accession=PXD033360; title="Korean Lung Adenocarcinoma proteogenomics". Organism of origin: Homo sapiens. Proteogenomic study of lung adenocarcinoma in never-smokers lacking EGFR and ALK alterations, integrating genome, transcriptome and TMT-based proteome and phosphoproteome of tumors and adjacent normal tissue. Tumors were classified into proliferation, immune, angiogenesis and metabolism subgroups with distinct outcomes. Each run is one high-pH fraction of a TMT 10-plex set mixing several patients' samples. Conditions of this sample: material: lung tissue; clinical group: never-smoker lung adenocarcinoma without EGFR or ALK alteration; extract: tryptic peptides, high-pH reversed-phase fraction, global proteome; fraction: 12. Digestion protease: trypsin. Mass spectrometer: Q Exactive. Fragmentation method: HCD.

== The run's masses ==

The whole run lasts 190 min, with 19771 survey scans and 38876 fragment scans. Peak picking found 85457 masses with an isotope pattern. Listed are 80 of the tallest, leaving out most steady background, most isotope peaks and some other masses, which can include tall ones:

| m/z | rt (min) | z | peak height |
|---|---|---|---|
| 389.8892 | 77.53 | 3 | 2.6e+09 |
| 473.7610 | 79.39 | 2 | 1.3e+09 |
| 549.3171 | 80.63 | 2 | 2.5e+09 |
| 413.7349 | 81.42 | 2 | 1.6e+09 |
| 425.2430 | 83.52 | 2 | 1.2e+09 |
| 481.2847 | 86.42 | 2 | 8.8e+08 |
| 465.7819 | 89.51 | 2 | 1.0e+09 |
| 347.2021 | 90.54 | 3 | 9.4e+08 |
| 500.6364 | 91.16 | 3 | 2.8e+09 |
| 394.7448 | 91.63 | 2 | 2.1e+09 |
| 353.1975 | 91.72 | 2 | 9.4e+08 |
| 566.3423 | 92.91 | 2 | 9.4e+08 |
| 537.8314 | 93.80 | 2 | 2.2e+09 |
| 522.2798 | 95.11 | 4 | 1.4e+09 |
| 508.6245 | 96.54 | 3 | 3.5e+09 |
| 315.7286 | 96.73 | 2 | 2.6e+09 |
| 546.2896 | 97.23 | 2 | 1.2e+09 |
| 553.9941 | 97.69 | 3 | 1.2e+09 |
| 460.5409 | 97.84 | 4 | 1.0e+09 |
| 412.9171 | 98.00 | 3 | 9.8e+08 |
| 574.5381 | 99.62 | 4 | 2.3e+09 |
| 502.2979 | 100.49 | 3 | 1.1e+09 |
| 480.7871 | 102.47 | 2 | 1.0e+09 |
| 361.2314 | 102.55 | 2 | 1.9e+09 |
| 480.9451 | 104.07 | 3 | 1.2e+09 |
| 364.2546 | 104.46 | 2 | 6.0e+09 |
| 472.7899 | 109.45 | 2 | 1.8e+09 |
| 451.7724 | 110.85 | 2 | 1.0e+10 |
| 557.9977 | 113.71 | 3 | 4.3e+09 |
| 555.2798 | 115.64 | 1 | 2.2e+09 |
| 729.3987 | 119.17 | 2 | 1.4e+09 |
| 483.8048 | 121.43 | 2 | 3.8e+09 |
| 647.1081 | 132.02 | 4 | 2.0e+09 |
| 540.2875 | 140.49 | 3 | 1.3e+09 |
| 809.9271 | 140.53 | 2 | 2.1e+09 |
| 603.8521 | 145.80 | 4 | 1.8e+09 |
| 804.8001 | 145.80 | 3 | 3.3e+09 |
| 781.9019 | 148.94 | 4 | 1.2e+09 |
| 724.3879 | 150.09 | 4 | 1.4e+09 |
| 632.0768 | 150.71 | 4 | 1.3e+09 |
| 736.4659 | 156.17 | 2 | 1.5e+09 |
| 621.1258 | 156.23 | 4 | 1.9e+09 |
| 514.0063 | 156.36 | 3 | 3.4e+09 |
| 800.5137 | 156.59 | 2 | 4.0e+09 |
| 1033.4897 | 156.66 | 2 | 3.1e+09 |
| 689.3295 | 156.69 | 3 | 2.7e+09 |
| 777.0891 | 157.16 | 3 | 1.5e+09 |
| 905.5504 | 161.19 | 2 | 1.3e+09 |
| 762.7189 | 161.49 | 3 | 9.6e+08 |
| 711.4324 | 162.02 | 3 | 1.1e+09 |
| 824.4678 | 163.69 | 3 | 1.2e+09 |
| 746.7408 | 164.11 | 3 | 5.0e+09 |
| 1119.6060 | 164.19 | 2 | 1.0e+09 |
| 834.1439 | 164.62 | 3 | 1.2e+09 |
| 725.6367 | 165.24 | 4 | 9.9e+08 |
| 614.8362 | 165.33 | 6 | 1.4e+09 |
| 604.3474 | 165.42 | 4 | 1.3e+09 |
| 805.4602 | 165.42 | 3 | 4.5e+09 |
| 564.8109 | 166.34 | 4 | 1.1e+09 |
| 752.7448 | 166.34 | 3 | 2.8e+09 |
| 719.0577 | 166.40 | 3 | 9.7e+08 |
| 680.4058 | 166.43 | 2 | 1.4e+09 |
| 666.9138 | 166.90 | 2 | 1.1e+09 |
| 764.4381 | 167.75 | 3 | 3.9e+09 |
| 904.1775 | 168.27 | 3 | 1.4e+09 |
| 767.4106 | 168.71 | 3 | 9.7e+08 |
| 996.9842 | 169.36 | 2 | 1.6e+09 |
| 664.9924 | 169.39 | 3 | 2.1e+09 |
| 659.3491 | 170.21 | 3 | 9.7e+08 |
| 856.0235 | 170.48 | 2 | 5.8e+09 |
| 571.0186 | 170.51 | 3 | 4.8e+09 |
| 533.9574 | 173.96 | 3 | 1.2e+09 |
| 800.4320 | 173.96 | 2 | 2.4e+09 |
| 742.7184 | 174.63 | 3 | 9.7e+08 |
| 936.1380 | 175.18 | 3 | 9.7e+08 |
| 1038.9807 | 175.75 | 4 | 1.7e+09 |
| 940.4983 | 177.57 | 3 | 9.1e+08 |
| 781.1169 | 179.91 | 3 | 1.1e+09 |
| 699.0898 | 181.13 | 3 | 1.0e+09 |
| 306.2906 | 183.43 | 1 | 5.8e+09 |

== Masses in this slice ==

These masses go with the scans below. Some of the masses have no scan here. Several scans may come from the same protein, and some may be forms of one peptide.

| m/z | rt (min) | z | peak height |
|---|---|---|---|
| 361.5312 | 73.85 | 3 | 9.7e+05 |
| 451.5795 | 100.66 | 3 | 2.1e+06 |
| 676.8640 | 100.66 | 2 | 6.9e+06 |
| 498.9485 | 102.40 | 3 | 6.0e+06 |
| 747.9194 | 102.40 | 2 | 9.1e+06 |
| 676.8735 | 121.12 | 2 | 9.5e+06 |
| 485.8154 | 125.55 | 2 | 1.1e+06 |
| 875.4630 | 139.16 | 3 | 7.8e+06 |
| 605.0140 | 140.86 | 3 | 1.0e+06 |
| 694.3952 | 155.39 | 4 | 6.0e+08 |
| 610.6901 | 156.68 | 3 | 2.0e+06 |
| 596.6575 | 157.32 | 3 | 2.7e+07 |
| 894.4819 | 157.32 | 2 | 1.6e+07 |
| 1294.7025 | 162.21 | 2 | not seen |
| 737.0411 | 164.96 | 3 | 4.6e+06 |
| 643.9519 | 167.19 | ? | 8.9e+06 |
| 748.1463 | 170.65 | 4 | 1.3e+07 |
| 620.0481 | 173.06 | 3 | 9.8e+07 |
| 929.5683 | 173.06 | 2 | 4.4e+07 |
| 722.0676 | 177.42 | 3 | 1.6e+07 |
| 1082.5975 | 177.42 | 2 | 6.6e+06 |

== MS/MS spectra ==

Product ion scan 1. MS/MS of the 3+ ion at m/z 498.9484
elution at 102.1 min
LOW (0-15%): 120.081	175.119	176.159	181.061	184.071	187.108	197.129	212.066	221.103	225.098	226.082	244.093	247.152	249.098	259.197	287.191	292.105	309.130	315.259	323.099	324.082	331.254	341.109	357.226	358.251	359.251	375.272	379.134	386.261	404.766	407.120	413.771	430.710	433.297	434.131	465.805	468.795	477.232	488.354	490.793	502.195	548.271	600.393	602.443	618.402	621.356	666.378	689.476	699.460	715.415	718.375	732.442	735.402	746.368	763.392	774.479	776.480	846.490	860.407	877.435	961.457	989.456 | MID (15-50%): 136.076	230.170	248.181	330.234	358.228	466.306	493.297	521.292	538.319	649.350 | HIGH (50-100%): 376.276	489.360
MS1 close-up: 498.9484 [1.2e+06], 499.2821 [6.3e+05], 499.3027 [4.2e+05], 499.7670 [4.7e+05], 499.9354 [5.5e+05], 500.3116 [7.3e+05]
Candidate: [TMT6plex]-GAYQNNEIK[TMT6plex] [very high, 99%]
Protein: Apolipoprotein B-100 (APOB, P04114)
Ions assigned: 376.28 (y1); 489.36 (y2); 521.29 (b3); 358.23 (b2); 230.17 (tag ion); 649.35 (b4); 136.08 (imm. Y); 493.30 (a3); 330.23 (a2); 287.19 (b1); 763.39 (b5); 618.40 (y3); 621.36 (a4); 600.39 (y3-H2O); 226.08 (internal-NE-H2O); 746.37 (b5-NH3); 860.41 (b6-NH3); 732.44 (y4); 877.44 (b6); 259.20 (a1); 846.49 (y5); 244.09 (internal-NE); 359.25 (y1-NH3); 989.46 (b7-NH3); 715.42 (y4-NH3); 735.40 (a5)

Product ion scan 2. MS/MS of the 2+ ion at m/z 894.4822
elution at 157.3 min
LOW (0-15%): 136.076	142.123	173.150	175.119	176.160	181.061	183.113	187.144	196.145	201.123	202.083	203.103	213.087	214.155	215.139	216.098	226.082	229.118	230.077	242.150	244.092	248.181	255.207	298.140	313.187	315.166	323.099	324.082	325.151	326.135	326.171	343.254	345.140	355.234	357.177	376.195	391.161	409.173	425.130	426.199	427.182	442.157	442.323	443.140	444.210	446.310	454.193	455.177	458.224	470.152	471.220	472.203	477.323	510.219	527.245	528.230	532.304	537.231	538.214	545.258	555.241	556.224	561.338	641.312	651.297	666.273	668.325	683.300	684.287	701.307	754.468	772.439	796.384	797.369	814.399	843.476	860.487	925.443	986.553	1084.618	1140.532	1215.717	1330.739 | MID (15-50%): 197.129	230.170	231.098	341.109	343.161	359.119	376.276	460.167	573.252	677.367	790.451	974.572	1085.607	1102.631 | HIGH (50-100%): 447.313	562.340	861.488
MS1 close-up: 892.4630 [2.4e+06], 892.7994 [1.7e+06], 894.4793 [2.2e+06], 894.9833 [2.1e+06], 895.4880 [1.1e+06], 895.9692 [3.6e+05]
Candidate: ITENDIQIALDDAK[TMT6plex] [very high, 99%]
Protein: Apolipoprotein B-100 (APOB, P04114)
Ions assigned: 447.31 (y2); 861.49 (y6); 562.34 (y3); 790.45 (y5); 974.57 (y7); 230.17 (tag ion); 376.28 (y1); 677.37 (y4); 460.17 (internal-TEND); 573.25 (b5); 1102.63 (y8); 231.10 (internal-TE); 1085.61 (y8-NH3); 359.12 (internal-END); 341.11 (internal-END-H2O); 197.13 (b2-H2O); 343.16 (internal-NDI); 230.08 (internal-ND); 556.22 (b5-NH3); 242.15 (internal-IQ); 555.24 (b5-H2O); 215.14 (b2); 226.08 (internal-EN-H2O); 326.17 (b3-H2O); 1215.72 (y9); 345.14 (internal-TEN); 1084.62 (y8-H2O); 187.14 (a2); 203.10 (internal-TE-CO); 213.09 (internal-TE-H2O); 545.26 (a5); 214.16 (internal-IQ-CO); 357.18 (internal-DIQ); 201.12 (internal-DI-CO); 244.09 (internal-EN); 471.22 (internal-NDIQ); 796.38 (b7-H2O); 668.33 (b6-H2O); 472.20 (internal-ENDI); 797.37 (b7-NH3); 229.12 (internal-DI); 458.22 (b4); 1330.74 (y10); 313.19 (internal-QIA); 216.10 (internal-EN-CO); 355.23 (internal-IQI); 843.48 (y6-H2O); 814.40 (b7); 202.08 (internal-ND-CO); 772.44 (y5-H2O)

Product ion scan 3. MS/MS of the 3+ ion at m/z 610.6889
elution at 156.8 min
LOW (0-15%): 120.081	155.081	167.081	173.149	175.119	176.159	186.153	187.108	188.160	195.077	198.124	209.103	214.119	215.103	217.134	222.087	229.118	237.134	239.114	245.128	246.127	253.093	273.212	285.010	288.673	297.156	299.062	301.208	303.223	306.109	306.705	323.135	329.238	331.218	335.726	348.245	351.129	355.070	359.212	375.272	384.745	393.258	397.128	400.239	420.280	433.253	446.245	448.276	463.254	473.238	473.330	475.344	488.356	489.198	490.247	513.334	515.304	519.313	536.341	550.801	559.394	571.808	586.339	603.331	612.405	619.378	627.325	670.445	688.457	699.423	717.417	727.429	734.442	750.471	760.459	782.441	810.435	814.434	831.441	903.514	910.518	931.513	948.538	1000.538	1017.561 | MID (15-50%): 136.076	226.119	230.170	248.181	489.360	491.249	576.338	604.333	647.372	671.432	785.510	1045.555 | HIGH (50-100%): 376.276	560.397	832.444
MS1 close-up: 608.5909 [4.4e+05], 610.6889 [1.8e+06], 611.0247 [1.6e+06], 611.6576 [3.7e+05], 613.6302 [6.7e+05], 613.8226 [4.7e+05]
Candidate: [TMT6plex]-TC[Carbamidomethyl]ILDVNPQALK[TMT6plex] [very high, 99%]
Protein: Protein PALS2 (PALS2, Q9NZW5)
Ions assigned: 832.44 (b5); 376.28 (y1); 560.40 (y3); 230.17 (tag ion); 489.36 (y2); 604.33 (b3); 491.25 (b2); 226.12 (internal-PQ); 785.51 (y5); 1045.56 (b7); 576.34 (a3); 671.43 (y4-NH3); 717.42 (b4); 688.46 (y4); 931.51 (b6); 393.26 (y5^2); 297.16 (internal-PQA); 331.22 (b1); 198.12 (internal-PQ-CO); 187.11 (internal-DV-CO); 384.75 (y5-NH3^2); 229.12 (internal-LD); 463.25 (a2); 1017.56 (a7); 903.51 (a6); 303.22 (a1); 473.24 (b2-H2O); 214.12 (internal-VN); 814.43 (b5-H2O); 670.45 (y4-H2O); 215.10 (internal-DV)

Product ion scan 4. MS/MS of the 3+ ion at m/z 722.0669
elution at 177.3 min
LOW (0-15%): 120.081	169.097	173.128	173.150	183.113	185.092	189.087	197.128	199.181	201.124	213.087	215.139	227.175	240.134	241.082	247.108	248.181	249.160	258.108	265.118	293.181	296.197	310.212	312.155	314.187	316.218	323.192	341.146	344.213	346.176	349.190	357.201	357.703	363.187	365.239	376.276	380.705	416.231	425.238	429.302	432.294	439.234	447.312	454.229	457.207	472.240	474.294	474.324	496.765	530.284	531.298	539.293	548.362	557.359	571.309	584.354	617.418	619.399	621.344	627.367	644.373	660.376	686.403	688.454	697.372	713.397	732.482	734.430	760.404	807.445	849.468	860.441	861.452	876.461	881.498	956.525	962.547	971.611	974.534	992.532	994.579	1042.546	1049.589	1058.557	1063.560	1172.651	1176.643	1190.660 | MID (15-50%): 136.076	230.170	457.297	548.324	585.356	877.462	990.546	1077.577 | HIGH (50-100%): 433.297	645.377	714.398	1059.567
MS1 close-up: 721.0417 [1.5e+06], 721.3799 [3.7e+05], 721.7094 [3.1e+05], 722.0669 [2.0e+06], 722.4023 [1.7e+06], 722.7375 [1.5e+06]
Candidate: [TMT6plex]-NIQEYLSILTDPDGK[TMT6plex] [very high, 99%]
Protein: Apolipoprotein B-100 (APOB, P04114)
Ions assigned: 645.38 (y4); 714.40 (b4); 433.30 (y2); 1059.57 (b7-H2O); 877.46 (b5); 136.08 (imm. Y); 585.36 (b3); 548.32 (y3); 1077.58 (b7); 230.17 (tag ion); 990.55 (b6); 457.30 (b2); 323.19 (y4^2); 861.45 (y6); 376.28 (y1); 344.21 (b1); 760.40 (y5); 686.40 (a4); 849.47 (a5); 201.12 (internal-LS); 1172.65 (b8-H2O); 974.53 (y7); 429.30 (a2); 173.13 (internal-LS-CO); 644.37 (y10^2); 183.11 (internal-LS-H2O); 213.09 (internal-DP); 627.37 (y4-H2O); 697.37 (b4-NH3); 185.09 (internal-DP-CO); 962.55 (a6); 1049.59 (a7); 197.13 (internal-LT-H2O); 215.14 (internal-LT); 860.44 (b5-NH3); 199.18 (internal-IL-CO); 1190.66 (b8); 557.36 (a3); 227.18 (internal-IL); 258.11 (internal-QE); 316.22 (a1); 314.19 (y4-H2O^2); 956.53 (y7-H2O); 531.30 (y3-NH3); 380.71 (y5^2)

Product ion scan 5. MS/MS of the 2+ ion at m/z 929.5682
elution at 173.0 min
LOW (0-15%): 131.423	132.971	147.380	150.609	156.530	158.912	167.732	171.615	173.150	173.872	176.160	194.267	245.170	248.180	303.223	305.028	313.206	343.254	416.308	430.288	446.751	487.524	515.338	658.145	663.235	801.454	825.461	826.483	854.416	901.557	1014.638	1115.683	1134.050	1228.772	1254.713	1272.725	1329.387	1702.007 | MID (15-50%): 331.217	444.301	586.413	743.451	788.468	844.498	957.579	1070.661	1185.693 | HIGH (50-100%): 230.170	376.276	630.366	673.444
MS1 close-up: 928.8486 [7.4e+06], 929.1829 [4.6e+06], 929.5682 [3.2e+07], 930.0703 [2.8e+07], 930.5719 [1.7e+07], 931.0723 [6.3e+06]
Candidate: [TMT6plex]-TLADLTLLDSPIK[TMT6plex] [very high, 99%]
Protein: Apolipoprotein B-100 (APOB, P04114)
Ions assigned: 630.37 (b4); 673.44 (y4); 230.17 (tag ion); 376.28 (y1); 586.41 (y3); 331.22 (b1); 844.50 (b6); 1185.69 (b9); 743.45 (b5); 957.58 (b7); 444.30 (b2); 788.47 (y5); 1070.66 (b8); 1014.64 (y7); 1228.77 (y9); 826.48 (b6-H2O); 303.22 (a1); 1272.73 (b10); 901.56 (y6); 515.34 (b3); 1115.68 (y8); 1254.71 (b10-H2O); 416.31 (a2)

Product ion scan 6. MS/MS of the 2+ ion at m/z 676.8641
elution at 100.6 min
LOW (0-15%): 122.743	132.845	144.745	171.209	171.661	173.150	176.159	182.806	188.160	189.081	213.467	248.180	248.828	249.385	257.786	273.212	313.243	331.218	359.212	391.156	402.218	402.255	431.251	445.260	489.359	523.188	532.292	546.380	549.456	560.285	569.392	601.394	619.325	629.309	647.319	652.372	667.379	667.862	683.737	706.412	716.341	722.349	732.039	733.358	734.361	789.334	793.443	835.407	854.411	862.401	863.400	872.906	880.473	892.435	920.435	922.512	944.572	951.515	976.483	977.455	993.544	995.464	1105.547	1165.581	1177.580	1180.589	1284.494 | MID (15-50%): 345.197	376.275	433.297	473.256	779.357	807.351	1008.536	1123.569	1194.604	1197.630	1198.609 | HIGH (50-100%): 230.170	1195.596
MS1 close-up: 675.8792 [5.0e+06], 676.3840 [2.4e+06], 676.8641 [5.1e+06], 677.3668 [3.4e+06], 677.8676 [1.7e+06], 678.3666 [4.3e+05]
Candidate: [TMT6plex]-DGASSC[Carbamidomethyl]LGK[TMT6plex] [very high, 99%]
Protein: Gasdermin-B (GSDMB, Q8TAX9)
Ions assigned: 230.17 (tag ion); 376.28 (y1); 345.20 (b1); 433.30 (y2); 1008.54 (y8); 807.35 (b6); 473.26 (b3); 779.36 (a6); 445.26 (a3); 546.38 (y3); 920.44 (b7); 560.29 (b4); 647.32 (b5); 793.44 (y5); 880.47 (y6); 402.22 (b2); 667.86 (precursor-H2O^2); 977.46 (b8); 706.41 (y4); 951.52 (y7); 619.33 (a5); 892.44 (a7); 789.33 (b6-H2O); 532.29 (a4); 629.31 (b5-H2O)

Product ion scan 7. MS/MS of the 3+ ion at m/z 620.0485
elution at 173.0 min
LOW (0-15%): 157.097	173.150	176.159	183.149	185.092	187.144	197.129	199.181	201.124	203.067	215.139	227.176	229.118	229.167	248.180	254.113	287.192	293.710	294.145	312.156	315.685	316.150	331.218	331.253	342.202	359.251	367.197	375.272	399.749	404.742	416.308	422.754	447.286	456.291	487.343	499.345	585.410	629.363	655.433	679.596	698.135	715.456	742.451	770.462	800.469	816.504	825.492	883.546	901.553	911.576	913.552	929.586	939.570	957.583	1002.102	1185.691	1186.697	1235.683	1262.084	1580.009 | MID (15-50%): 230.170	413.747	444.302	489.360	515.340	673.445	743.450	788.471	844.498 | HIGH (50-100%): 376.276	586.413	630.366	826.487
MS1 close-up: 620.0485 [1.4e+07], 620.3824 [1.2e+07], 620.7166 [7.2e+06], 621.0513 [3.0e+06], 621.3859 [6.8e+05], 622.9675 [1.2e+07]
Same neutral mass as scan 5, in a different charge state and at about the same time. The peaks in common include scan 5's b6, b7, b9, y1, y3, y4, y5 and y6.
Candidate: [TMT6plex]-TLADLTLLDSPIK[TMT6plex] [very high, 99%]
Protein: Apolipoprotein B-100 (APOB, P04114)
Ions assigned: 630.37 (b4); 376.28 (y1); 586.41 (y3); 826.49 (b6-H2O); 844.50 (b6); 743.45 (b5); 673.45 (y4); 489.36 (y2); 230.17 (tag ion); 788.47 (y5); 515.34 (b3); 444.30 (b2); 293.71 (y3^2); 331.22 (b1); 939.57 (b7-H2O); 957.58 (b7); 770.46 (y5-H2O); 816.50 (a6); 901.55 (y6); 229.12 (internal-DL); 199.18 (internal-LL-CO); 197.13 (internal-LT-H2O); 187.14 (internal-LT-CO); 883.55 (y6-H2O); 227.18 (internal-LL); 215.14 (internal-LT); 201.12 (internal-DL-CO); 929.59 (a7); 416.31 (a2); 203.07 (internal-DS); 185.09 (internal-SP); 157.10 (internal-SP-CO); 1186.70 (b9 iso1); 487.34 (a3); 655.43 (y4-H2O); 342.20 (internal-LLD); 316.15 (internal-LDS); 1185.69 (b9); 359.25 (y1-NH3); 715.46 (a5)

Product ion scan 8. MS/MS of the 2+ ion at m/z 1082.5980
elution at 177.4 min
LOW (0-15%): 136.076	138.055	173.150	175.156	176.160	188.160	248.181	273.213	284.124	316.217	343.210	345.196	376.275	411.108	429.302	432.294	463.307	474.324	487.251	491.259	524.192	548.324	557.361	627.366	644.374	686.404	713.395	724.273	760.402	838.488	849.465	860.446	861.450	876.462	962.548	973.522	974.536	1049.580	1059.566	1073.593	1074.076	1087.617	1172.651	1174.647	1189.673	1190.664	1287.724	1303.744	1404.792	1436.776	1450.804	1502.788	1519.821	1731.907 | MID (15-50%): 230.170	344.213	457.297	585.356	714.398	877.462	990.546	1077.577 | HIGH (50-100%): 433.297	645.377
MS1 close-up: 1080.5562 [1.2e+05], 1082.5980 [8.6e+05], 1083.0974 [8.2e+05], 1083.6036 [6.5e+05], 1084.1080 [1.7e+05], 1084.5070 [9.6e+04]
The same neutral mass as scan 4, at another charge and at about the same time. Shared peaks include that scan's y1, y2, y3, y4, y5, y6, y7 and y10^2.
Candidate: [TMT6plex]-NIQEYLSILTDPDGK[TMT6plex] [very high, 99%]
Protein: Apolipoprotein B-100 (APOB, P04114)
Ions assigned: 645.38 (y4); 433.30 (y2); 344.21 (b1); 230.17 (tag ion); 714.40 (b4); 877.46 (b5); 585.36 (b3); 990.55 (b6); 1077.58 (b7); 457.30 (b2); 1519.82 (b11); 429.30 (a2); 1059.57 (b7-H2O); 1172.65 (b8-H2O); 686.40 (a4); 974.54 (y7); 849.47 (a5); 1174.65 (y9); 861.45 (y6); 376.28 (y1); 760.40 (y5); 1303.74 (b9); 1190.66 (b8); 316.22 (a1); 962.55 (a6); 1087.62 (y8); 1073.59 (precursor-H2O^2); 644.37 (y10^2); 627.37 (y4-H2O); 1287.72 (y10); 1450.80 (y11); 548.32 (y3); 1404.79 (b10); 1049.58 (a7); 557.36 (a3); 136.08 (imm. Y); 1502.79 (b11-NH3); 1731.91 (b13); 1074.08 (precursor-NH3^2); 973.52 (b6-NH3)

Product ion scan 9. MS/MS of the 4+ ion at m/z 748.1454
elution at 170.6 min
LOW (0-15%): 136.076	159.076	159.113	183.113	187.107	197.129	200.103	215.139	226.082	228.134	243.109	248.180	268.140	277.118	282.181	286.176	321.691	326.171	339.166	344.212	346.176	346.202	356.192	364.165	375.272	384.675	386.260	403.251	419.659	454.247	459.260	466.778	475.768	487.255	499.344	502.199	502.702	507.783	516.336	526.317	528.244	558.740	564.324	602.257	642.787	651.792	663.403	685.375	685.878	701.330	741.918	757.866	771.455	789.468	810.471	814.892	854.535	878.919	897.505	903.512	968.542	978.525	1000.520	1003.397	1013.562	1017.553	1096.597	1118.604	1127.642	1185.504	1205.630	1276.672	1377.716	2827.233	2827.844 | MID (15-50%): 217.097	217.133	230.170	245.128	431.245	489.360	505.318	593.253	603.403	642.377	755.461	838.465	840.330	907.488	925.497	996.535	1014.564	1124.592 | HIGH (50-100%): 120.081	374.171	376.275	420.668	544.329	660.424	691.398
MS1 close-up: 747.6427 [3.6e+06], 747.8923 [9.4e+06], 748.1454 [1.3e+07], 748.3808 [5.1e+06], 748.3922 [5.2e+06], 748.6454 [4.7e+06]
Candidate: [TMT6plex]-NSLFFSAQPFEITASTNNEGNLK[TMT6plex] isolated at M+2 [very high, 99%]
Protein: Apolipoprotein B-100 (APOB, P04114)
Ions assigned: 691.40 (b4); 376.28 (y1); 544.33 (b3); 120.08 (imm. F); 374.17 (internal-PFE); 660.42 (y4); 230.17 (tag ion); 489.36 (y2); 245.13 (internal-PF); 217.13 (internal-PF-CO); 838.47 (b5); 431.25 (b2); 925.50 (b6); 1124.59 (b8); 907.49 (b6-H2O); 603.40 (y3); 996.54 (b7); 277.12 (internal-FE); 487.26 (internal-PFEI); 663.40 (a4); 516.34 (a3); 159.08 (internal-SA); 789.47 (y5); 1205.63 (y9); 344.21 (b1); 810.47 (a5); 978.53 (b7-H2O); 903.51 (y6); 403.25 (a2); 1017.55 (y7); 197.13 (internal-IT-H2O); 286.18 (internal-ITA); 1276.67 (y10); 215.14 (internal-IT); 526.32 (b3-H2O); 200.10 (internal-AQ); 1096.60 (a8); 1377.72 (y11); 771.46 (y5-H2O); 897.51 (a6); 1000.52 (y7-NH3); 1118.60 (y8); 968.54 (a7); 228.13 (internal-NL)

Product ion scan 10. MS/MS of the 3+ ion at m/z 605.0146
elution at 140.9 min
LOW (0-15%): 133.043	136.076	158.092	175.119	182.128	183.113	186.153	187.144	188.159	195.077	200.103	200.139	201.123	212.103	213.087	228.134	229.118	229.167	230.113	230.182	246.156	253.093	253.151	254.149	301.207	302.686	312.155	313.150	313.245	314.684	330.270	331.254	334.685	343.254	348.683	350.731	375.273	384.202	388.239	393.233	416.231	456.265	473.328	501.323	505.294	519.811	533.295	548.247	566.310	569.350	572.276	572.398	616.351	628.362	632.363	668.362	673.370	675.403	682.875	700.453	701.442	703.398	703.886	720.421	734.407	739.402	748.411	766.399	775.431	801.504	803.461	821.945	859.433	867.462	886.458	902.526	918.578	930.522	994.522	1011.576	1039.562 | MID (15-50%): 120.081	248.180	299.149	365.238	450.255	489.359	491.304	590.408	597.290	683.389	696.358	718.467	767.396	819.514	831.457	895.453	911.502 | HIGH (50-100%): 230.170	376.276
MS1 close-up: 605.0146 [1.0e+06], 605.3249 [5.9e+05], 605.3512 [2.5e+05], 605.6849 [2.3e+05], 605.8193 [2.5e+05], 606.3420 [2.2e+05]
Candidate: [TMT6plex]-YGM[Oxidation]VAQVTQTLK[TMT6plex] [very high, 99%]
Protein: Apolipoprotein B-100 (APOB, P04114)
Ions assigned: 376.28 (y1); 230.17 (tag ion); 489.36 (y2); 696.36 (b4); 597.29 (b3); 590.41 (y3); 895.45 (b6); 767.40 (b5); 819.51 (y5); 831.46 (b6-CH4SO); 450.26 (b2); 365.24 (a1); 718.47 (y4); 703.40 (b5-CH4SO); 701.44 (y4-NH3); 632.36 (b4-CH4SO); 136.08 (imm. Y); 668.36 (a4); 533.30 (b3-CH4SO); 230.11 (internal-TQ); 212.10 (internal-TQ-H2O); 739.40 (a5); 393.23 (b1); 183.11 (internal-VT-H2O); 867.46 (a6); 201.12 (internal-VT); 200.10 (internal-AQ); 200.14 (internal-QV-CO); 918.58 (y6); 350.73 (y4-H2O^2); 930.52 (b7-CH4SO); 572.40 (y3-H2O); 801.50 (y5-H2O); 700.45 (y4-H2O); 228.13 (internal-QV); 994.52 (b7)

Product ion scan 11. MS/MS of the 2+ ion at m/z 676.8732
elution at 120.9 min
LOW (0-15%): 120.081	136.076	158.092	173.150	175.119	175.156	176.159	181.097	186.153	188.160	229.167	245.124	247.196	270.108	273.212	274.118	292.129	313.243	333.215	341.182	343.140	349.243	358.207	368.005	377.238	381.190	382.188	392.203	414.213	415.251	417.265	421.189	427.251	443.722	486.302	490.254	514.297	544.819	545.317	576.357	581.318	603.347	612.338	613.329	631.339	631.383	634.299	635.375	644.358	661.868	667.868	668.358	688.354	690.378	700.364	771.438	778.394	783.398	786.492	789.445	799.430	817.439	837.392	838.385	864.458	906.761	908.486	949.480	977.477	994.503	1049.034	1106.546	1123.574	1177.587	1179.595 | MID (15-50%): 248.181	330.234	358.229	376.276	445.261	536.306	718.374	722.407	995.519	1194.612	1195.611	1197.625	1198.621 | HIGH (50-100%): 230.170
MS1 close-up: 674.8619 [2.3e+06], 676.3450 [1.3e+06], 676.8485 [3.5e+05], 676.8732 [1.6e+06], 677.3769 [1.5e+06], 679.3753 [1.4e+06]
Candidate: [TMT6plex]-QSWSVC[Carbamidomethyl]K[TMT6plex] [very high, 99%]
Protein: Apolipoprotein B-100 (APOB, P04114)
Ions assigned: 230.17 (tag ion); 358.23 (b1); 536.31 (y2); 718.37 (b4); 376.28 (y1); 995.52 (y6); 330.23 (a1); 722.41 (y4); 445.26 (b2); 631.34 (b3); 817.44 (b5); 908.49 (y5); 635.38 (y3); 603.35 (a3); 799.43 (b5-H2O); 417.27 (a2); 789.45 (a5); 668.36 (precursor-NH3^2); 700.36 (b4-H2O); 667.87 (precursor-H2O^2); 427.25 (b2-H2O); 690.38 (a4); 949.48 (a6); 613.33 (b3-H2O); 977.48 (b6); 274.12 (internal-SW)

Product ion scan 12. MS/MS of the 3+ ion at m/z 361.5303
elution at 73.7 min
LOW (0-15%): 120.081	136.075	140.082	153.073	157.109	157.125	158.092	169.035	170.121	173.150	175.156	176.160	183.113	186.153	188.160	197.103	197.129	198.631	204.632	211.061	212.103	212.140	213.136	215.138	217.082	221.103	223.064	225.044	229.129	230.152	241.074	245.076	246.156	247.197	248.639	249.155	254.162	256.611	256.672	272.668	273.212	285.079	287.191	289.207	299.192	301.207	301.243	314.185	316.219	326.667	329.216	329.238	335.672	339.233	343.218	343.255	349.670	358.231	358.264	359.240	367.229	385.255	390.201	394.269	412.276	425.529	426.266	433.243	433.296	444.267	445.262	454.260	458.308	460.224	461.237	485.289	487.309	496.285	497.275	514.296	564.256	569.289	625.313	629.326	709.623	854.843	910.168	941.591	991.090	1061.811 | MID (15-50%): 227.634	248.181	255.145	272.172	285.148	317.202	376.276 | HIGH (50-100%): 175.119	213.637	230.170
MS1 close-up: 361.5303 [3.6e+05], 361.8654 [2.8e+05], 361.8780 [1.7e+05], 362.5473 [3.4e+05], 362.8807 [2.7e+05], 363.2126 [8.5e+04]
Candidate: [TMT6plex]-SHDELPR [very high, 99%]
Protein: Apolipoprotein B-100 (APOB, P04114)
Ions assigned: 230.17 (tag ion); 175.12 (y1); 272.17 (y2); 227.63 (b2^2); 255.15 (y2-NH3); 285.15 (b3^2); 317.20 (b1); 385.26 (y3); 158.09 (y1-NH3); 289.21 (a1); 514.30 (y4); 349.67 (b4^2); 629.33 (y5); 454.26 (b2); 569.29 (b3); 496.29 (y4-H2O); 426.27 (a2); 497.28 (y4-NH3); 157.11 (y1-H2O); 254.16 (y2-H2O)

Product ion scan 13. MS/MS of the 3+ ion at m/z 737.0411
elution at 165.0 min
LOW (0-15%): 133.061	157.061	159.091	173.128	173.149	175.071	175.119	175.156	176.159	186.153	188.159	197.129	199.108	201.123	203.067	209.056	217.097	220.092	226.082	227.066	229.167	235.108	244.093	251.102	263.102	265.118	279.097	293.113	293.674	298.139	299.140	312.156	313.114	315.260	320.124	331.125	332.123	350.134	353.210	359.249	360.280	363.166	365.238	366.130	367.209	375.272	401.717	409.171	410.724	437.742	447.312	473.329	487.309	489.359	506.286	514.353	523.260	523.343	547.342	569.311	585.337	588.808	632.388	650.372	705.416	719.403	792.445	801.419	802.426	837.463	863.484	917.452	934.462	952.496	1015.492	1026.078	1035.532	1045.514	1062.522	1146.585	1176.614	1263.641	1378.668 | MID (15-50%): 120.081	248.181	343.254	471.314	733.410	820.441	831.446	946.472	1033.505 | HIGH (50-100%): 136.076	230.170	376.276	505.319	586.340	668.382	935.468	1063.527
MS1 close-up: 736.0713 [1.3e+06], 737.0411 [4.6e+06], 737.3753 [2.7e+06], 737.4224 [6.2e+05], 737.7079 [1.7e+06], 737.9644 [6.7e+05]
Candidate: [TMT6plex]-LQDFSDQLSDYYEK[TMT6plex] [very high, 99%]
Protein: Apolipoprotein B-100 (APOB, P04114)
Ions assigned: 586.34 (b3); 376.28 (y1); 505.32 (y2); 230.17 (tag ion); 668.38 (y3); 935.47 (b6); 136.08 (imm. Y); 1063.53 (b7); 733.41 (b4); 120.08 (imm. F); 831.45 (y4); 820.44 (b5); 471.31 (b2); 1033.51 (y6); 343.25 (b1); 946.47 (y5); 203.07 (internal-SD); 1378.67 (b10); 487.31 (y2-H2O); 1035.53 (a7); 802.43 (b5-H2O); 315.26 (a1); 244.09 (internal-QD); 705.42 (a4); 1176.61 (b8); 331.13 (internal-SDQ); 175.07 (internal-SD-CO); 251.10 (internal-DY-CO); 201.12 (internal-LS); 1146.59 (y7); 1045.51 (b7-H2O); 366.13 (internal-SDY); 792.45 (a5); 1015.49 (y6-H2O); 235.11 (internal-FS); 332.12 (internal-DFS-H2O); 917.45 (b6-H2O); 650.37 (y3-H2O); 569.31 (b3-NH3); 173.13 (internal-LS-CO); 350.13 (internal-DFS); 263.10 (internal-DF); 313.11 (internal-SDQ-H2O); 293.11 (internal-YE); 279.10 (internal-DY); 217.10 (internal-FS-H2O); 1263.64 (b9); 359.25 (y1-NH3); 265.12 (internal-YE-CO)

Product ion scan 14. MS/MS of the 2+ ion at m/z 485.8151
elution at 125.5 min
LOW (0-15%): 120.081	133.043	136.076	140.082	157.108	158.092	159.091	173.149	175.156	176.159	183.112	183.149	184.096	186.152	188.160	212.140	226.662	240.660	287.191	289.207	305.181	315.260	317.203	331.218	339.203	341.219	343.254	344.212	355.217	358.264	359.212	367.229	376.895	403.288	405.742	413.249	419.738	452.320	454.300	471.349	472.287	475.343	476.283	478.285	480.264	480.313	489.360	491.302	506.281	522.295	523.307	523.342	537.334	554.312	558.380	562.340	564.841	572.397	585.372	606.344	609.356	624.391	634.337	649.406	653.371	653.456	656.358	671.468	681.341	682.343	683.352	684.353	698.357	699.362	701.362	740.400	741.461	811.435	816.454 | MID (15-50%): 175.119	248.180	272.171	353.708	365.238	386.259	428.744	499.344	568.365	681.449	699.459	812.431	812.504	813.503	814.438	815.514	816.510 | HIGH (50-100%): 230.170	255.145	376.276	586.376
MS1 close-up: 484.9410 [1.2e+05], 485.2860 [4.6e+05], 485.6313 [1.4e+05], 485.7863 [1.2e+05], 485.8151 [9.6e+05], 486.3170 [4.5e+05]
Candidate: [TMT6plex]-GVISIPR [very high, 98%]
Protein: Apolipoprotein B-100 (APOB, P04114)
Ions assigned: 586.38 (b4); 230.17 (tag ion); 255.15 (y2-NH3); 386.26 (b2); 175.12 (y1); 272.17 (y2); 499.34 (b3); 568.37 (b4-H2O); 699.46 (b5); 681.45 (b5-H2O); 158.09 (y1-NH3); 671.47 (a5); 358.26 (a2); 585.37 (y5); 558.38 (a4); 287.19 (b1); 472.29 (y4); 471.35 (a3); 157.11 (y1-H2O)

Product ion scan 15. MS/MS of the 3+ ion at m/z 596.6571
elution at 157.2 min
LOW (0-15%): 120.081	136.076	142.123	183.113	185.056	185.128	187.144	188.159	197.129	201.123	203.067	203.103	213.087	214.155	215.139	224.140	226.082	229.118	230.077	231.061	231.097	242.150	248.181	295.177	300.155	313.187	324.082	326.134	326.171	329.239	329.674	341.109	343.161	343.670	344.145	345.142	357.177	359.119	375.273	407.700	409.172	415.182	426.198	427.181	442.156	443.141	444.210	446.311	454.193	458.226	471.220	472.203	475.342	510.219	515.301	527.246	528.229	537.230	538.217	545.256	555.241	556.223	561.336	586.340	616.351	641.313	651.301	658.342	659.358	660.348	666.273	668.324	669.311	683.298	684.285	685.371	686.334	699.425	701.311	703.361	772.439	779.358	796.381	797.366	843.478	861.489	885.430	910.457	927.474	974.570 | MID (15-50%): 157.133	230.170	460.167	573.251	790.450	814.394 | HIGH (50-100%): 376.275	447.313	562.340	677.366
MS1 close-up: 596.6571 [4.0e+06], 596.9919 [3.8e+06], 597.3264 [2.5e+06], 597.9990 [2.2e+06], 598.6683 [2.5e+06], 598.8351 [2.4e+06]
Same neutral mass as scan 2, in a different charge state and at about the same time. Shared peaks include scan 2's b7, y1, y2, y3, y4, y5, y6 and y7.
Candidate: ITENDIQIALDDAK[TMT6plex] [very high, 99%]
Protein: Apolipoprotein B-100 (APOB, P04114)
Ions assigned: 447.31 (y2); 376.28 (y1); 677.37 (y4); 562.34 (y3); 573.25 (b5); 230.17 (tag ion); 790.45 (y5); 460.17 (internal-TEND); 157.13 (internal-IA-CO); 814.39 (b7); 861.49 (y6); 555.24 (b5-H2O); 359.12 (internal-END); 197.13 (b2-H2O); 187.14 (a2); 185.13 (internal-IA); 686.33 (b6); 229.12 (internal-DI); 242.15 (internal-IQ); 231.10 (internal-TE); 343.16 (internal-NDI); 201.12 (internal-DI-CO); 341.11 (internal-END-H2O); 556.22 (b5-NH3); 230.08 (internal-ND); 215.14 (b2); 659.36 (y4-H2O); 797.37 (b7-NH3); 545.26 (a5); 344.15 (internal-LDD); 668.32 (b6-H2O); 471.22 (internal-NDIQ); 796.38 (b7-H2O); 326.17 (b3-H2O); 214.16 (internal-IQ-CO); 300.16 (internal-ALD); 772.44 (y5-H2O); 203.10 (internal-TE-CO); 658.34 (a6); 313.19 (internal-QIA); 231.06 (internal-DD); 345.14 (internal-TEN); 843.48 (y6-H2O); 357.18 (internal-DIQ); 213.09 (internal-TE-H2O); 974.57 (y7); 458.23 (b4); 927.47 (b8); 472.20 (internal-ENDI); 203.07 (internal-DD-CO); 669.31 (b6-NH3); 415.18 (internal-ALDD); 910.46 (b8-NH3)

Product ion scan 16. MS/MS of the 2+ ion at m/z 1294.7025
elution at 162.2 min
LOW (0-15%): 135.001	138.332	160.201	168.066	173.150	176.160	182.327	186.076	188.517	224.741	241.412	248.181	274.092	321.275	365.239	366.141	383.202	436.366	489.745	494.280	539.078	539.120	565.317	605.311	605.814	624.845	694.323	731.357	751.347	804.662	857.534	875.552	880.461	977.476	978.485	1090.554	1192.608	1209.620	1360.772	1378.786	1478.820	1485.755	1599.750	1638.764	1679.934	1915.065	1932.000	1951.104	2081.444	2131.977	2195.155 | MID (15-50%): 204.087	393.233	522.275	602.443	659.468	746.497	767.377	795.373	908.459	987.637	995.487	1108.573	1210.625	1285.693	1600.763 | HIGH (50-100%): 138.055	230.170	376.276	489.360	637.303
Candidate: [TMT6plex]-YEDGTLSLTSTSDLQSGIIK[TMT6plex] isolated at M+2 [very high, 99%]
Protein: Apolipoprotein B-100 (APOB, P04114)
Ions assigned: 230.17 (tag ion); 637.30 (b3); 376.28 (y1); 489.36 (y2); 746.50 (y5); 795.37 (b5); 393.23 (b1); 908.46 (b6); 995.49 (b7); 522.28 (b2); 987.64 (y7); 1600.76 (b13 iso1); 602.44 (y3); 659.47 (y4); 767.38 (a5); 1108.57 (b8); 1210.63 (b9 iso1); 978.49 (b7-H2O iso1); 977.48 (b7-H2O); 1209.62 (b9); 365.24 (a1); 1599.75 (b13); 1478.82 (y12); 880.46 (a6); 1090.55 (b8-H2O); 857.53 (y6-NH3); 694.32 (b4); 494.28 (a2)

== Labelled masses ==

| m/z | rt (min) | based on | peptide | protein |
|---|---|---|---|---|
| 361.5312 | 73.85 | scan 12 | [TMT6plex]-SHDELPR | APOB |
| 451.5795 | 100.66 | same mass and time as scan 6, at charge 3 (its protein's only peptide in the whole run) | [TMT6plex]-DGASSC[Carbamidomethyl]LGK[TMT6plex] | GSDMB (rests on one peptide) |
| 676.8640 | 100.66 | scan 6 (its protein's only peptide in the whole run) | [TMT6plex]-DGASSC[Carbamidomethyl]LGK[TMT6plex] | GSDMB (rests on one peptide) |
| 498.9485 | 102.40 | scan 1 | [TMT6plex]-GAYQNNEIK[TMT6plex] | APOB |
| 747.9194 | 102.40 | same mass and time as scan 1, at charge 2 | [TMT6plex]-GAYQNNEIK[TMT6plex] | APOB |
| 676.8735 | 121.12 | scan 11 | [TMT6plex]-QSWSVC[Carbamidomethyl]K[TMT6plex] | APOB |
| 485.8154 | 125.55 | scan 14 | [TMT6plex]-GVISIPR | APOB |
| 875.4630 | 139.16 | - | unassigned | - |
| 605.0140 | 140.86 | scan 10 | [TMT6plex]-YGM[Oxidation]VAQVTQTLK[TMT6plex] | APOB |
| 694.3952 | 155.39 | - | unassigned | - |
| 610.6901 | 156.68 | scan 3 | [TMT6plex]-TC[Carbamidomethyl]ILDVNPQALK[TMT6plex] | PALS2 |
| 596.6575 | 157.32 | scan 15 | ITENDIQIALDDAK[TMT6plex] | APOB |
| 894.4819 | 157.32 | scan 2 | ITENDIQIALDDAK[TMT6plex] | APOB |
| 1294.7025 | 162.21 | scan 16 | [TMT6plex]-YEDGTLSLTSTSDLQSGIIK[TMT6plex] isolated at M+2 | APOB |
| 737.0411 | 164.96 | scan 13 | [TMT6plex]-LQDFSDQLSDYYEK[TMT6plex] | APOB |
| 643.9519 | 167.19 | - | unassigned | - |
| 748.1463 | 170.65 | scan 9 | [TMT6plex]-NSLFFSAQPFEITASTNNEGNLK[TMT6plex] isolated at M+2 | APOB |
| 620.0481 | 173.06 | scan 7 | [TMT6plex]-TLADLTLLDSPIK[TMT6plex] | APOB |
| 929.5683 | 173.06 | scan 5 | [TMT6plex]-TLADLTLLDSPIK[TMT6plex] | APOB |
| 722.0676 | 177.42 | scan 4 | [TMT6plex]-NIQEYLSILTDPDGK[TMT6plex] | APOB |
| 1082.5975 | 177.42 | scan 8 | [TMT6plex]-NIQEYLSILTDPDGK[TMT6plex] | APOB |

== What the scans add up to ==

- Scans 1, 2, 4, 5, 7, 8, 9, 10, 11, 12, 13, 14, 15 and 16: 11 peptides of Apolipoprotein B-100 (APOB, P04114). These scans cover residues 276-287, 961-967, 1122-1128, 1537-1556, 1829-1837, 2013-2025, 2151-2164, 3035-3057, 3238-3244, 4447-4461 and 4499-4512 of its 4563 residues.